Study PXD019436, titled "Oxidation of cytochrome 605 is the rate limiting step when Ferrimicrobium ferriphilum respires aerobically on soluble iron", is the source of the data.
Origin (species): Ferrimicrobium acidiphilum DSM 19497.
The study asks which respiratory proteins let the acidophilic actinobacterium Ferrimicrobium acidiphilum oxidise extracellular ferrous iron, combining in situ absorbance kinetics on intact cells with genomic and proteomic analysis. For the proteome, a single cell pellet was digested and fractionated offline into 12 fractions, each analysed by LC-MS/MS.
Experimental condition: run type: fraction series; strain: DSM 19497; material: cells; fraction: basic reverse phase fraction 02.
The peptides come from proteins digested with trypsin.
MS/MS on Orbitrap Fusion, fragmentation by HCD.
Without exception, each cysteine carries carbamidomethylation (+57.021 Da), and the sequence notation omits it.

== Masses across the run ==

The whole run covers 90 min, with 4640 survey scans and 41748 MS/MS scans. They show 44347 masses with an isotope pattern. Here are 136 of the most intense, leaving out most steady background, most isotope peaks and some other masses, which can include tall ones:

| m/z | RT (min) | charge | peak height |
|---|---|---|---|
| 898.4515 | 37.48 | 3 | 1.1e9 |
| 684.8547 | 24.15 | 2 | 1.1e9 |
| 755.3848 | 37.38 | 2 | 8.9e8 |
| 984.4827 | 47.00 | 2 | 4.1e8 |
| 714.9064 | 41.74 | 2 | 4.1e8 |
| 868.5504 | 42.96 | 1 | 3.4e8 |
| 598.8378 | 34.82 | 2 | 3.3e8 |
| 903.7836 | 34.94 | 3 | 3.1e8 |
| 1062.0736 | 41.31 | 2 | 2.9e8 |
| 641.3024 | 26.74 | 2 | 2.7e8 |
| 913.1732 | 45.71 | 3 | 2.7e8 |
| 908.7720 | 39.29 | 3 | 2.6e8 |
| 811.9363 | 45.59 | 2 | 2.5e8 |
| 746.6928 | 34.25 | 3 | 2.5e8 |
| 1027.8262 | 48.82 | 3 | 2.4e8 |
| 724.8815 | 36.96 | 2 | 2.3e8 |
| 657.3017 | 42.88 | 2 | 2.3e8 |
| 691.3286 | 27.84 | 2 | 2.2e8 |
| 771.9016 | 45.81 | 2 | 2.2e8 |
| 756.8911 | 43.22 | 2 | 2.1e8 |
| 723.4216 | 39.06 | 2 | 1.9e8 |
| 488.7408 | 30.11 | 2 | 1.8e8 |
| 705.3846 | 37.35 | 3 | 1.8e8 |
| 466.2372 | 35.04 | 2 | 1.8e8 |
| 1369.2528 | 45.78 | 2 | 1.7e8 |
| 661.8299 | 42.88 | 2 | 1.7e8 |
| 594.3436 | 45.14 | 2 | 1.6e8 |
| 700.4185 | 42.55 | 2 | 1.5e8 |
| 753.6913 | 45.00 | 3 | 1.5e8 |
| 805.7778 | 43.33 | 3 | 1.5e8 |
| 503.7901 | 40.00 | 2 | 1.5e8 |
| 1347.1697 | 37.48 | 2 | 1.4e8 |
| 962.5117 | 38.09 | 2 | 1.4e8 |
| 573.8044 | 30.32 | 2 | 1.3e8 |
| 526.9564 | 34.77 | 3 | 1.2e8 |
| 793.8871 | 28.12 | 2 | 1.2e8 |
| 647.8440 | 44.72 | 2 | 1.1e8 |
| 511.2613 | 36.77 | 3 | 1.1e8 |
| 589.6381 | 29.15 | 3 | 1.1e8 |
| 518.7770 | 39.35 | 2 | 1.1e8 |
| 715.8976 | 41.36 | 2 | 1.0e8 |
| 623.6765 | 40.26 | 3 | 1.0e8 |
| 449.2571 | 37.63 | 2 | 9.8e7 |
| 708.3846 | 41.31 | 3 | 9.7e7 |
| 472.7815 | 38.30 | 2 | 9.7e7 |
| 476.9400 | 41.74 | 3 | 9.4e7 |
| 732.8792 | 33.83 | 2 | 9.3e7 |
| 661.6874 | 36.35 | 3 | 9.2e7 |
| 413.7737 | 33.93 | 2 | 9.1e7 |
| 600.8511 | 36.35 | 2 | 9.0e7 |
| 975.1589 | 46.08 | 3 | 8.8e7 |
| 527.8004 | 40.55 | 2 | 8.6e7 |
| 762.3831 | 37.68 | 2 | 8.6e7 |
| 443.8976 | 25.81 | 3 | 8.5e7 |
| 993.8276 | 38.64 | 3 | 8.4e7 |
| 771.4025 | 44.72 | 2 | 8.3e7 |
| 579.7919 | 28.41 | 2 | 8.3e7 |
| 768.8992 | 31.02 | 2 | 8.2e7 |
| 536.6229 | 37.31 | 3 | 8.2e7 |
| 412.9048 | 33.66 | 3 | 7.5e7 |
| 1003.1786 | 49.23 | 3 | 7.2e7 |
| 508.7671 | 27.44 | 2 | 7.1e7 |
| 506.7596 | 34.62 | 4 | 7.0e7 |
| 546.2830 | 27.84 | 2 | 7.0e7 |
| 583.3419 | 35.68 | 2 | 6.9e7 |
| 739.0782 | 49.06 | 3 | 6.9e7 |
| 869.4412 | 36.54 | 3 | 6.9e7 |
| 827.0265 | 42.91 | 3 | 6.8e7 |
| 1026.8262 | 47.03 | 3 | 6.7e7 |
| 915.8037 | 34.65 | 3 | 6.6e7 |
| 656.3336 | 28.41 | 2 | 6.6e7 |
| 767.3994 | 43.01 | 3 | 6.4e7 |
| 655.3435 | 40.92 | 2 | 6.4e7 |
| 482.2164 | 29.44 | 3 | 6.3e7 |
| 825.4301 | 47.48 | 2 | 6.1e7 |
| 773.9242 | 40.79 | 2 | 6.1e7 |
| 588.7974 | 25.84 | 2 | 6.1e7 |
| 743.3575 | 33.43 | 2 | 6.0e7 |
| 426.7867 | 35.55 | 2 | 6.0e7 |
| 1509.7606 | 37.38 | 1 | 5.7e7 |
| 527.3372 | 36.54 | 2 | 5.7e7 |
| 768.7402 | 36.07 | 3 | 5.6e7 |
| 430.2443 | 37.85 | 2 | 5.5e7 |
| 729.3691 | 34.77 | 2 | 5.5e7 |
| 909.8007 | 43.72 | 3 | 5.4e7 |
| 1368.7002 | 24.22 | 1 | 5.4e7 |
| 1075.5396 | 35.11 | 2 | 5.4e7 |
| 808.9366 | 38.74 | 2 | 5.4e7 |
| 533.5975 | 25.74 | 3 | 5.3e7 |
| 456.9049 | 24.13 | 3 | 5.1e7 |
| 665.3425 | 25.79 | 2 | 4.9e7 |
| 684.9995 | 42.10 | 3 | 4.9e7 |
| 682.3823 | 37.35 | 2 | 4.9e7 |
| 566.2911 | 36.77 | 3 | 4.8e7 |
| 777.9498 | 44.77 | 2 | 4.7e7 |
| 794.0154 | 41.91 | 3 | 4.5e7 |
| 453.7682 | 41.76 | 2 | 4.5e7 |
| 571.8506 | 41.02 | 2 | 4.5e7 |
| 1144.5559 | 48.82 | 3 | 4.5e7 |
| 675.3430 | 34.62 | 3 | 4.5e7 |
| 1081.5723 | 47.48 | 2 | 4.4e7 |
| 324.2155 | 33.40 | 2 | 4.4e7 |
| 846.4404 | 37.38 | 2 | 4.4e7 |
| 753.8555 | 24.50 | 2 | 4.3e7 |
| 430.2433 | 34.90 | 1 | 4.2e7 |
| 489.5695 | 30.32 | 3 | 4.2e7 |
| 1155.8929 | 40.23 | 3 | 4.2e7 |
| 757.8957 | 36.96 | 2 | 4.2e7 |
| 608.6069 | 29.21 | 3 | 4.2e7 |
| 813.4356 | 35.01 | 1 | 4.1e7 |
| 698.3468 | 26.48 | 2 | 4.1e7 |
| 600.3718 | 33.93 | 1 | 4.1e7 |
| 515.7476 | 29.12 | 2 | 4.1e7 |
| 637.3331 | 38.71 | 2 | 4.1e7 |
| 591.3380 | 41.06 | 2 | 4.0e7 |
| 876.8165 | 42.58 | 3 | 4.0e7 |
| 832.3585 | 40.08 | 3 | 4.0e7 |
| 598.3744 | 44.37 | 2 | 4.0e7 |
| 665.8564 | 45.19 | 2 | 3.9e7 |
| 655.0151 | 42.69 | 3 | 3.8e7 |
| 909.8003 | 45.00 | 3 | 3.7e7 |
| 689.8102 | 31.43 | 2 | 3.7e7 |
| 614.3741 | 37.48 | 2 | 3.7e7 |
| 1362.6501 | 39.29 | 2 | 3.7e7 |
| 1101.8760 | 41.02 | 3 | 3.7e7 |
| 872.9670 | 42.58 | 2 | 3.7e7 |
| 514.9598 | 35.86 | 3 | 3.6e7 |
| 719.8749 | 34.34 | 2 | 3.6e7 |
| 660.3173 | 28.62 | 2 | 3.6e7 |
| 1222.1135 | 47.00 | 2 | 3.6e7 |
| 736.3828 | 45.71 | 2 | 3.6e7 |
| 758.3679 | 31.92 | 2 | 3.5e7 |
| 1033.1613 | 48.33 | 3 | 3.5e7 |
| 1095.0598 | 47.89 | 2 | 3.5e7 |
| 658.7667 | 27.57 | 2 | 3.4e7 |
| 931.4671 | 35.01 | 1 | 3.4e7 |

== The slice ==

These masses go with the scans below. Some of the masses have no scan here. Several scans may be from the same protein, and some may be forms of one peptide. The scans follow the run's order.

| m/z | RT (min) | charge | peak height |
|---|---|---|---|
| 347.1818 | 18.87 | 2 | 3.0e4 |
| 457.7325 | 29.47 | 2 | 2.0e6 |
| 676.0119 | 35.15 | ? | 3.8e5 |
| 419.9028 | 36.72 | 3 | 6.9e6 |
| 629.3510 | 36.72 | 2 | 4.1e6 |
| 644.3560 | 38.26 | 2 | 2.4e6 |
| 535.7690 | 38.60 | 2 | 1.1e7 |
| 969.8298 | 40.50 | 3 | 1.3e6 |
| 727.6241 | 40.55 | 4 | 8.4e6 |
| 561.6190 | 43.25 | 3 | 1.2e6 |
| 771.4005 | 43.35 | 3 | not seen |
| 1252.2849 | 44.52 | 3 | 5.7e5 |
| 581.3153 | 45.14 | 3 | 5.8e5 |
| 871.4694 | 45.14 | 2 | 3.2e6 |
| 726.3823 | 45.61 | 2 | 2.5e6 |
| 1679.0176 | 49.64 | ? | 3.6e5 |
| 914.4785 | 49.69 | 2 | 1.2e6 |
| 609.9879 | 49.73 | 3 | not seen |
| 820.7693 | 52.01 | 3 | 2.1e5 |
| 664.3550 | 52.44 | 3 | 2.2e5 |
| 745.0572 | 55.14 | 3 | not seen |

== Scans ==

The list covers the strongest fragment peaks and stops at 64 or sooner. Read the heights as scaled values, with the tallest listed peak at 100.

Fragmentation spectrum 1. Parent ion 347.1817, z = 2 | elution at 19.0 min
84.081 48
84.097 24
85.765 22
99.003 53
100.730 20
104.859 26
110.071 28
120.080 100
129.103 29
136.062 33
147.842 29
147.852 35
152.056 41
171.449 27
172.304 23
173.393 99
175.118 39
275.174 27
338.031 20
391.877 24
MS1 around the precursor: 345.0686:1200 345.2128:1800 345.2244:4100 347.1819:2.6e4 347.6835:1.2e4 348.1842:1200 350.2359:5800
Marked peaks: none made
Call: none found

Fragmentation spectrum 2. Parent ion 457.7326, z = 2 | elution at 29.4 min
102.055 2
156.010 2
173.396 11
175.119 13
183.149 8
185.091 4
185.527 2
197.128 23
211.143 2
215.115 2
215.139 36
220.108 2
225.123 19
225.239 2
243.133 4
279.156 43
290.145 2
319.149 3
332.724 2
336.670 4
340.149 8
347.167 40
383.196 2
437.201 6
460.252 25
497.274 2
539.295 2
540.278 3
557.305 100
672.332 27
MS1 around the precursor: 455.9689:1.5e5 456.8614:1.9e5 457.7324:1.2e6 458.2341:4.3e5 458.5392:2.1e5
Marked peaks:
102.055,a1
175.119,y1
183.149,PL-CO internal
211.143,PL internal
215.139,a2
225.123,b2-H2O
243.133,b2
279.156,y5++
290.145,y2
336.670,y6++
340.149,b3-H2O
347.167,y3
437.201,b4-H2O
460.252,y4
539.295,y5-H2O
540.278,y5-NH3
557.305,y5
672.332,y6
Call: ELDPLGDR
Match confidence: 99%
Competing matches: none
From: Ureidoglycolate lyase (FEAC_17270, A0A0D8FT94)

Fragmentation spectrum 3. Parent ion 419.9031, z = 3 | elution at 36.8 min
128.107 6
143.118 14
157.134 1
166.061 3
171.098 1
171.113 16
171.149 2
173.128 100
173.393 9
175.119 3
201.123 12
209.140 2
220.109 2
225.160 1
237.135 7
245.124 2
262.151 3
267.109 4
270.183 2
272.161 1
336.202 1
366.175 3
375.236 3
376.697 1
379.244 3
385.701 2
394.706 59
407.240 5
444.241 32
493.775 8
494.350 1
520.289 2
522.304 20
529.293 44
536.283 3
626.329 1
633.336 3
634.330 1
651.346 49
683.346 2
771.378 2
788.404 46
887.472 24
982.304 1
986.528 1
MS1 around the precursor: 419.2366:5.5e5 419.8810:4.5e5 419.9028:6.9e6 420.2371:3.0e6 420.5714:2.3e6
Marked peaks:
143.118,AV-CO internal
171.113,AV internal
173.128,a2
175.119,y1
201.123,b2
209.140,VH-CO internal
237.135,VH internal
245.124,y2-NH3
262.151,y2
267.109,HE internal
270.183,AVV internal
272.161,b3
336.202,VVH internal
366.175,VHE internal
375.236,y3
385.701,y6-H2O++
394.706,y6++
407.240,AVVH internal
444.241,y7++
493.775,y8++
520.289,y9-H2O++
522.304,y4
529.293,y9++
633.336,y5-H2O
651.346,y5
771.378,y6-NH3
788.404,y6
887.472,y7
Call: SIAVVHEFLSR
Match confidence: 99%
Competing matches: none
From: histidine kinase (pdtaS, A0A0D8FSW1)

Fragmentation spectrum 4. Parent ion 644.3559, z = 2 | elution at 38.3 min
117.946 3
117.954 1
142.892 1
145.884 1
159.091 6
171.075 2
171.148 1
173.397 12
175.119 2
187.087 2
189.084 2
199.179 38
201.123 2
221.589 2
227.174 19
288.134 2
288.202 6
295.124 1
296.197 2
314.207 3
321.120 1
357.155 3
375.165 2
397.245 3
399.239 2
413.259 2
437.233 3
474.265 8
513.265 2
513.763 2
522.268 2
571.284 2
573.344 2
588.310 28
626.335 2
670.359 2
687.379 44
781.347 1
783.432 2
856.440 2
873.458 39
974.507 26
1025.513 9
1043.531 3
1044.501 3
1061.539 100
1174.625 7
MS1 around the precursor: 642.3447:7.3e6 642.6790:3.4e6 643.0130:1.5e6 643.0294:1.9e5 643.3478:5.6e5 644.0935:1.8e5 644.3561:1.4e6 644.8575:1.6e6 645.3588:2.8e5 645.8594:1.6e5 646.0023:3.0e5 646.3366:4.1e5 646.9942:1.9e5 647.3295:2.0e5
Marked peaks:
159.091,imm. W
175.119,y1
199.179,a2
201.123,LS internal
227.174,b2
288.134,TW internal
288.202,y2
296.197,b3-H2O
314.207,b3
357.155,STW-H2O internal
375.165,STW internal
397.245,b4-H2O
399.239,y3-H2O
437.233,y7++
474.265,y4
522.268,y9-H2O++
571.284,y5-NH3
588.310,y5
670.359,y6-NH3
687.379,y6
856.440,y7-NH3
873.458,y7
974.507,y8
1043.531,y9-H2O
1044.501,y9-NH3
1061.539,y9
1174.625,y10
Call: LLSTWVNGELR
Match confidence: 99%
Competing matches: none
From: Ureidoglycolate lyase (FEAC_17270, A0A0D8FT94)

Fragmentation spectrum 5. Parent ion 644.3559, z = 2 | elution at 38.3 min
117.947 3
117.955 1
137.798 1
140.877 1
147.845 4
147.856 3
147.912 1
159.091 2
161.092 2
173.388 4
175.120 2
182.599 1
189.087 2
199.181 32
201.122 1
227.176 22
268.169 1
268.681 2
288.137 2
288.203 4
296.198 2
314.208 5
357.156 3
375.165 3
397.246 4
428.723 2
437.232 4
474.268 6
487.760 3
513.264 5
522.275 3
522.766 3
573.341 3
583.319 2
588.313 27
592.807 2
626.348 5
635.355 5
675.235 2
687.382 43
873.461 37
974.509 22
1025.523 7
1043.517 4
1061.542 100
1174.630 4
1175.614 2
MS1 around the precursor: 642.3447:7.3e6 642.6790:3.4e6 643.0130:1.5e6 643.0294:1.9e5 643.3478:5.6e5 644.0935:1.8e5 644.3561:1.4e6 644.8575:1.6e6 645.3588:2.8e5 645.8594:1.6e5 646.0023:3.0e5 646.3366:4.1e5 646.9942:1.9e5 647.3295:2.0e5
Same precursor as scan 4 and at about the same time. The peaks in common include scan 4's y4, y5, y6, y7, y7++, y8, y9 and y10.
Marked peaks:
159.091,imm. W
161.092,ST-CO internal
175.120,y1
189.087,ST internal
199.181,a2
227.176,b2
288.137,TW internal
288.203,y2
296.198,b3-H2O
314.208,b3
357.156,STW-H2O internal
375.165,STW internal
397.246,b4-H2O
428.723,y7-NH3++
437.232,y7++
474.268,y4
487.760,y8++
522.275,y9-H2O++
522.766,y9-NH3++
583.319,b5-H2O
588.313,y5
635.355,precursor-H2O++
687.382,y6
873.461,y7
974.509,y8
1043.517,y9-H2O
1061.542,y9
1174.630,y10
Call: LLSTWVNGELR
Match confidence: 99%
Competing matches: none
From: Ureidoglycolate lyase (FEAC_17270, A0A0D8FT94)

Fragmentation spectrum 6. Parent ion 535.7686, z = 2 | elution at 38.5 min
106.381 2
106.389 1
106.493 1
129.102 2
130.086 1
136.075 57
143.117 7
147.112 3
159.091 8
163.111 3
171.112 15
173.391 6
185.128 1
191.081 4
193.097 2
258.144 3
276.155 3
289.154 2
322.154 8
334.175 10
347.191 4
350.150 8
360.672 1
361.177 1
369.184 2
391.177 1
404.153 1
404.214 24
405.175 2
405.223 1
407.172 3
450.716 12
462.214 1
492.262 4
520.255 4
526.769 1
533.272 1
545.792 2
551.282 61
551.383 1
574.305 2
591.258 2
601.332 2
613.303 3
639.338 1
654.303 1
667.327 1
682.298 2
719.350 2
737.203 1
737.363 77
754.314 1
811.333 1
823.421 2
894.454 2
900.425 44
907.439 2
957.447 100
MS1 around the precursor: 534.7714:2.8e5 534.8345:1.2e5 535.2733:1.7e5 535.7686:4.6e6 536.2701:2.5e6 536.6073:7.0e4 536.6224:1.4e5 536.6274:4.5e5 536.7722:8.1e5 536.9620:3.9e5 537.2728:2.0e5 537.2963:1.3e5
Marked peaks: none made
Call: unknown

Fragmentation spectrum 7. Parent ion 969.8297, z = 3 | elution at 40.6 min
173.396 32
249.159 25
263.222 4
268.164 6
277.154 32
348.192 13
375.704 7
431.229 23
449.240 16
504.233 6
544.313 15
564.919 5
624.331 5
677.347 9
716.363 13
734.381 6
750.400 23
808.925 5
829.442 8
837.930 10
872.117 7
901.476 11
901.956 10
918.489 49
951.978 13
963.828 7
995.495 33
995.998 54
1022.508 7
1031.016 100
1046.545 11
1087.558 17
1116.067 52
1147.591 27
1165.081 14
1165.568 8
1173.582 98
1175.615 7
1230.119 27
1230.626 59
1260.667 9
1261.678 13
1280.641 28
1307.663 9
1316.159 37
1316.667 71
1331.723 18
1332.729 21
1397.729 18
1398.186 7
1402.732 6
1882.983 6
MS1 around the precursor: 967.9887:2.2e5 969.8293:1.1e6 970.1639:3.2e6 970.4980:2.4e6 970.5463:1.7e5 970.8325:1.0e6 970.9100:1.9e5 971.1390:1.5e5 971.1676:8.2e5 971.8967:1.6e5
Marked peaks:
249.159,a2
277.154,b2
348.192,b3
375.704,y8++
431.229,b4-H2O
449.240,b4
544.313,b5-H2O
677.347,b6
716.363,b7-H2O
750.400,y8
829.442,b8-H2O
918.489,b9
951.978,y19++
963.828,precursor-H2O+++
995.495,b19++
995.998,b19++ 13C
1022.508,y21-NH3++
1031.016,y21++
1046.545,y11
1087.558,y22++
1116.067,y23++
1147.591,y12
1165.081,y24-NH3++
1173.582,y24++
1230.119,y25++
1230.626,y25++ 13C
1260.667,y13
1261.678,y13 13C
1280.641,y26++
1307.663,y27-NH3++
1316.159,y27++
1316.667,y27++ 13C
1397.729,y14
Call: IYATIDGIASTADAFHITQPAPGGVGAHR
Match confidence: 99%
Competing matches: none
From: 3-oxoacyl-[acyl-carrier-protein] synthase 2 (fabF2, A0A0D8FRM2)

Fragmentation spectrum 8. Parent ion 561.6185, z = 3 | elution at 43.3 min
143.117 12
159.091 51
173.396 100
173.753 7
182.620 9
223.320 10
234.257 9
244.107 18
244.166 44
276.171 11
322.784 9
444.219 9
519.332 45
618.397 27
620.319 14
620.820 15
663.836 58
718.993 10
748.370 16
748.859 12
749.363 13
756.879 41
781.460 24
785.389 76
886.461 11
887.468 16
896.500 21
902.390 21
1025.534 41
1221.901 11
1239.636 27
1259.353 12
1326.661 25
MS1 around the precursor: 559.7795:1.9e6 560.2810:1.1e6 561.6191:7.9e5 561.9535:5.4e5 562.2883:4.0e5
Marked peaks:
143.117,a2
159.091,imm. W
244.107,GW internal
244.166,y2
276.171,FK internal
444.219,b4
519.332,y4
618.397,y5
620.319,y10++
620.820,y10++ 13C
663.836,y11++
748.370,y12-NH3++
756.879,y12++
781.460,y6
785.389,y13++
896.500,y7
902.390,b8
1025.534,y8
1239.636,y10
1326.661,y11
Call: LGWSDVEDYVFKPK
Match confidence: 99%
Competing matches: none
From: FeS cluster assembly protein SufB (sufB, A0A0D8FY05)

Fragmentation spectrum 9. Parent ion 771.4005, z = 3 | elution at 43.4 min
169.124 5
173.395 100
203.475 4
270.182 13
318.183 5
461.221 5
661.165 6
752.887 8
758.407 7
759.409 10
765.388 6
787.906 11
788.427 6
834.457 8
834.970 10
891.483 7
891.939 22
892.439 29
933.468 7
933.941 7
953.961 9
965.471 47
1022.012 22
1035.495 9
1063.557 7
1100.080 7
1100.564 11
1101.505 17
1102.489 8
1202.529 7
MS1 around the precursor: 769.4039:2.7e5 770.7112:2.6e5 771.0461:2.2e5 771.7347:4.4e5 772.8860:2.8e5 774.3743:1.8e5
Marked peaks:
270.182,b3
765.388,precursor-H2O+++
891.939,y15++
892.439,y15++ 13C
933.468,y16-CH4SO++
965.471,y16++
1022.012,y17++
Call: LGVLFTDM[+15.9949]DTALRDYPELVK
Match confidence: 60%
Competing matches: something else [40%]
From: FeS cluster assembly protein SufB (sufB, A0A0D8FY05), if the peptide is right

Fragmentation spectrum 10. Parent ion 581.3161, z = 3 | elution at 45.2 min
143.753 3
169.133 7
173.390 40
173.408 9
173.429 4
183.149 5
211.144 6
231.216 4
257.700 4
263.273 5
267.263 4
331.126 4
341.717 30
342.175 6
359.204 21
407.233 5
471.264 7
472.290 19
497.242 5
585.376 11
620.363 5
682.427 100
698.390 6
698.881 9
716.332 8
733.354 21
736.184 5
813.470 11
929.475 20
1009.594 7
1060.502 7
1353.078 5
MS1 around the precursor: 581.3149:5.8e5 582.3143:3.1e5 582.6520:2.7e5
Marked peaks:
183.149,PL-CO internal
211.144,PL internal
331.126,SQD internal
341.717,y6++
342.175,y3-NH3
359.204,y3
407.233,y7++
472.290,y4
497.242,b5-H2O
585.376,y5
682.427,y6
716.332,b7-NH3
733.354,b7
813.470,y7
929.475,b9
1009.594,y9
Call: ALSQDFAPVMPLLPSR
Match confidence: 90%
Competing matches: none
From: Ureidoglycolate lyase (FEAC_17270, A0A0D8FT94)

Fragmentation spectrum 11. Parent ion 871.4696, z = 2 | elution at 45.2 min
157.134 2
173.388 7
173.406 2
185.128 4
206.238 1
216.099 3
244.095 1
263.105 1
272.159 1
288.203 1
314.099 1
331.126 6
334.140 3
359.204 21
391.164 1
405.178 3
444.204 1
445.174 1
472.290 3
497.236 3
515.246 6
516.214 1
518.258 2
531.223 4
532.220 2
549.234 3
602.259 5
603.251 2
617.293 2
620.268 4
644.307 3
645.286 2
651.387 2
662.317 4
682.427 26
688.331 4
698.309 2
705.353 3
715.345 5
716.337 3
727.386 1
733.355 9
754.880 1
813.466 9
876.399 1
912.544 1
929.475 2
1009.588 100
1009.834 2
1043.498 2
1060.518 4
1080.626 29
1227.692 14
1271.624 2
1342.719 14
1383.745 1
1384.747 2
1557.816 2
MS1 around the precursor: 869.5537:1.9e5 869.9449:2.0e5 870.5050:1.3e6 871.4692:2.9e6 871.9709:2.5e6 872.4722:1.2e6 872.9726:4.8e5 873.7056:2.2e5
Same neutral mass as scan 10, in a different charge state and at about the same time. The peaks in common include scan 10's b7, b9, y3, y4, y6, y7 and y9.
Marked peaks:
157.134,a2
185.128,b2
216.099,SQ internal
244.095,QD internal
263.105,DF internal
272.159,b3
331.126,SQD internal
334.140,DFA internal
359.204,y3
391.164,QDF internal
472.290,y4
497.236,b5-H2O
515.246,b5
644.307,b6-H2O
645.286,b6-NH3
651.387,PVMPLL internal
662.317,b6
682.427,y6
705.353,a7
715.345,b7-H2O
727.386,y13-NH3++
733.355,b7
813.466,y7
912.544,y8
929.475,b9
1009.588,y9
1043.498,b10-NH3
1060.518,b10
1080.626,y10
1227.692,y11
1342.719,y12
1383.745,b13
1384.747,b13 13C
1557.816,y14
Call: ALSQDFAPVMPLLPSR
Match confidence: 99%
Competing matches: none
From: Ureidoglycolate lyase (FEAC_17270, A0A0D8FT94)

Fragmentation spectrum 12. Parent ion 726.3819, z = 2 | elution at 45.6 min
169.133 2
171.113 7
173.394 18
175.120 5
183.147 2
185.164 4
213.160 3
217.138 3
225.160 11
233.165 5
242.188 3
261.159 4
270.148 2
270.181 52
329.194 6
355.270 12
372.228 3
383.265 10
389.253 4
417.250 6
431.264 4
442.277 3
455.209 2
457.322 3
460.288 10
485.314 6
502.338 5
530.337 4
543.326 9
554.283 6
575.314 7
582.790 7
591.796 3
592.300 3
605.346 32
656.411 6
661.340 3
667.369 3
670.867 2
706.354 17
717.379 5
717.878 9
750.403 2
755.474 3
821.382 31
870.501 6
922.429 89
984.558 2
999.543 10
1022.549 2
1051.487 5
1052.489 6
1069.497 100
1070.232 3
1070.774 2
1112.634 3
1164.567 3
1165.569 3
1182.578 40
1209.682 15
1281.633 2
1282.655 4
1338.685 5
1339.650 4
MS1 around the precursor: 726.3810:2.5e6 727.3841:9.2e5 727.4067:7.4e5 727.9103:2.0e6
Marked peaks:
171.113,b2
175.120,y1
185.164,VL-CO internal
213.160,VL internal
233.165,LF-CO internal
242.188,a3
261.159,LF internal
270.181,b3
355.270,a4
383.265,b4
417.250,GVLF internal
442.277,y4-H2O
460.288,y4
502.338,a5
530.337,b5
575.314,y5
582.790,y10-H2O++
591.796,y10++
592.300,y10++ 13C
706.354,y6
717.379,precursor-H2O++
821.382,y7
922.429,y8
1051.487,y9-H2O
1052.489,y9-H2O 13C
1069.497,y9
1164.567,b11
1165.569,b11 13C
1182.578,y10
Call: LGVLFTDMDTALR
Match confidence: 98%
Competing matches: none
From: FeS cluster assembly protein SufB (sufB, A0A0D8FY05)

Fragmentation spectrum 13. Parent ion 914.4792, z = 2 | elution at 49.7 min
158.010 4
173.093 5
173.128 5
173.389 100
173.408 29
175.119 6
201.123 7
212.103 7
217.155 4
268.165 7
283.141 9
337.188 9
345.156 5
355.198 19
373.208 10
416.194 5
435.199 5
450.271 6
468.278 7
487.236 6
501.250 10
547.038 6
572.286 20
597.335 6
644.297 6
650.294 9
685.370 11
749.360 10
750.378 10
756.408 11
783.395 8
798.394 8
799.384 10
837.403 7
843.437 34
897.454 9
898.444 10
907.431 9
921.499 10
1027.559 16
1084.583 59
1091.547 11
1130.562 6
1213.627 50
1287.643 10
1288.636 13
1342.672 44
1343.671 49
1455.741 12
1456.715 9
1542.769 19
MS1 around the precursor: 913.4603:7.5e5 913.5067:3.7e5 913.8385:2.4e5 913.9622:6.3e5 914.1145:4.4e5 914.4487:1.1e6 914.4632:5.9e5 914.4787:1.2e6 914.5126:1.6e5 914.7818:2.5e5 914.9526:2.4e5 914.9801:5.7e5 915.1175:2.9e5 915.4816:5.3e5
Marked peaks:
173.093,b2
173.128,IS-CO internal
175.119,y1
201.123,IS internal
268.165,b3-H2O
355.198,b4-H2O
373.208,b4
468.278,b5-H2O
501.250,y3
572.286,y4
597.335,b6-H2O
685.370,y5
756.408,y6
783.395,b8-H2O
843.437,y7
897.454,y8-NH3
1027.559,y9
1084.583,y10
1213.627,y11
1342.672,y12
1343.671,y12 13C
1455.741,y13
1542.769,y14
Call: ATISLEEGIASAIAYYR
Match confidence: 99%
Competing matches: none
From: dTDP-glucose 4,6-dehydratase (rfbB, A0A0D8FUD2)

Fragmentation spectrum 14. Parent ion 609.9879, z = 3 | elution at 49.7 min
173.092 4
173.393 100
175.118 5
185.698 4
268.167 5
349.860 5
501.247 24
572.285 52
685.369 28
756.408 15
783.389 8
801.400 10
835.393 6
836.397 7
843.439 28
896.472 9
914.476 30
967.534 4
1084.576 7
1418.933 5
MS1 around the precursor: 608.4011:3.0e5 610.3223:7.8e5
Same neutral mass as scan 13, in a different charge state and at about the same time. The peaks in common include that scan's b2, y1, y3, y4, y5, y6, y7 and y10.
Marked peaks:
173.092,b2
175.118,y1
268.167,b3-H2O
501.247,y3
572.285,y4
685.369,y5
756.408,y6
783.389,b8-H2O
801.400,b8
843.439,y7
896.472,b9-H2O
914.476,b9
1084.576,y10
Call: ATISLEEGIASAIAYYR
Match confidence: 99%
Competing matches: none
From: dTDP-glucose 4,6-dehydratase (rfbB, A0A0D8FUD2)

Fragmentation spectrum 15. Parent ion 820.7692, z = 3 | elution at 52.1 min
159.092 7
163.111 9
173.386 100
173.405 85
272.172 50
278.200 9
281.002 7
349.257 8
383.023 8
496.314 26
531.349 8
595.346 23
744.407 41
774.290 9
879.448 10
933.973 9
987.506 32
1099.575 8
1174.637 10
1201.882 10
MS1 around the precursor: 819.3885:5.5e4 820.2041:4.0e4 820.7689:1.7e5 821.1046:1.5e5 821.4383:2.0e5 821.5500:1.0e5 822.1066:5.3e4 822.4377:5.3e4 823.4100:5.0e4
Marked peaks:
159.092,imm. W
272.172,y2
595.346,b6
744.407,y6
987.506,y8
Call: VVDPIAPATGGVDPALGWPLFDPR
Match confidence: 60%
Competing matches: something else [40%]
From: dTDP-glucose 4,6-dehydratase (rfbB, A0A0D8FUD2), if the peptide is right

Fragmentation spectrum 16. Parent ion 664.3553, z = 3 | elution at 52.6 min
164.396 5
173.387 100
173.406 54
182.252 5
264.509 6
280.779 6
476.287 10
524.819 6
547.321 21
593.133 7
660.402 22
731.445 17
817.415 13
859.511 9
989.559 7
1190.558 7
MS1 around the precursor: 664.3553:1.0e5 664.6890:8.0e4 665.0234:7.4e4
Marked peaks:
476.287,y4
547.321,y5
660.402,y6
731.445,y7
817.415,b8
859.511,y8
Call: AALSDM[+15.9949]IVSVEQAIATISR
Match confidence: 90%
Competing matches: none
From: Ureidoglycolate lyase (FEAC_17270, A0A0D8FT94)

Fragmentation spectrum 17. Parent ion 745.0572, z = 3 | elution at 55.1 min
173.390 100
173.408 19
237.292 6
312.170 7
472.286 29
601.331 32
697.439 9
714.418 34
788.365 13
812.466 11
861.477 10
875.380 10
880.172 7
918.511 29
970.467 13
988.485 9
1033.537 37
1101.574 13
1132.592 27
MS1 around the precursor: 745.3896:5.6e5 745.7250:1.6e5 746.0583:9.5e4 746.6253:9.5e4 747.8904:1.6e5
Marked peaks:
472.286,y4
601.331,y5
714.418,y6
788.365,b8
861.477,y7
875.380,b9
918.511,y8
970.467,b10-H2O
988.485,b10
1033.537,y9
1101.574,b11
1132.592,y10
Call: GLSEAQAMSLIVN[+0.9840]GFIEPVTR
Match confidence: 90%
Competing matches: none
From: FeS cluster assembly protein SufB (sufB, A0A0D8FY05)

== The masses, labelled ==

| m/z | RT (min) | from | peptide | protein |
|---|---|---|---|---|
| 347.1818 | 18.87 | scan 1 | unknown | - |
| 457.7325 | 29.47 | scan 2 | ELDPLGDR | Ureidoglycolate lyase (A0A0D8FT94) |
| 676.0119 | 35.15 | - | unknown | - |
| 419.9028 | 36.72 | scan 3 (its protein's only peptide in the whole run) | SIAVVHEFLSR | pdtaS (rests on one peptide) |
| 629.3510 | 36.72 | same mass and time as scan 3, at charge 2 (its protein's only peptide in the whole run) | SIAVVHEFLSR | pdtaS (rests on one peptide) |
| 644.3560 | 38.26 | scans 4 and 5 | LLSTWVNGELR | Ureidoglycolate lyase (A0A0D8FT94) |
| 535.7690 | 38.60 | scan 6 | unknown | - |
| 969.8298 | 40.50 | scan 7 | IYATIDGIASTADAFHITQPAPGGVGAHR | fabF2 |
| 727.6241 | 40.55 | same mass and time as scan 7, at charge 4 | IYATIDGIASTADAFHITQPAPGGVGAHR | fabF2 |
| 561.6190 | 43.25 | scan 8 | LGWSDVEDYVFKPK | sufB |
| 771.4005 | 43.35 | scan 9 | LGVLFTDM[+15.9949]DTALRDYPELVK (uncertain) | sufB, if the peptide is right |
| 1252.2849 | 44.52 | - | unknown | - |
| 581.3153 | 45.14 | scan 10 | ALSQDFAPVMPLLPSR | Ureidoglycolate lyase (A0A0D8FT94) |
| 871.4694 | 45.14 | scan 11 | ALSQDFAPVMPLLPSR | Ureidoglycolate lyase (A0A0D8FT94) |
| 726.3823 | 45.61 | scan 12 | LGVLFTDMDTALR | sufB |
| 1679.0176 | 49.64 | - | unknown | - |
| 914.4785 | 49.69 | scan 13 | ATISLEEGIASAIAYYR | rfbB |
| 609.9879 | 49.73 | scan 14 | ATISLEEGIASAIAYYR | rfbB |
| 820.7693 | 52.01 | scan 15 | VVDPIAPATGGVDPALGWPLFDPR (uncertain) | rfbB, if the peptide is right |
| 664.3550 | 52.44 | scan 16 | AALSDM[+15.9949]IVSVEQAIATISR | Ureidoglycolate lyase (A0A0D8FT94) |
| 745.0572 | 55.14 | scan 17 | GLSEAQAMSLIVN[+0.9840]GFIEPVTR | sufB |

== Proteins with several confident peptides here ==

- Scans 2, 4, 5, 10, 11 and 16: 4 peptides of Ureidoglycolate lyase (FEAC_17270, A0A0D8FT94). These scans cover residues 53-68, 193-211 and 214-232 of its 283 residues.
- Scans 8, 12 and 17: 3 peptides of FeS cluster assembly protein SufB (sufB, A0A0D8FY05). These scans cover residues 13-26, 140-152 and 423-443 of its 466 residues. Scan 9 may belong here too.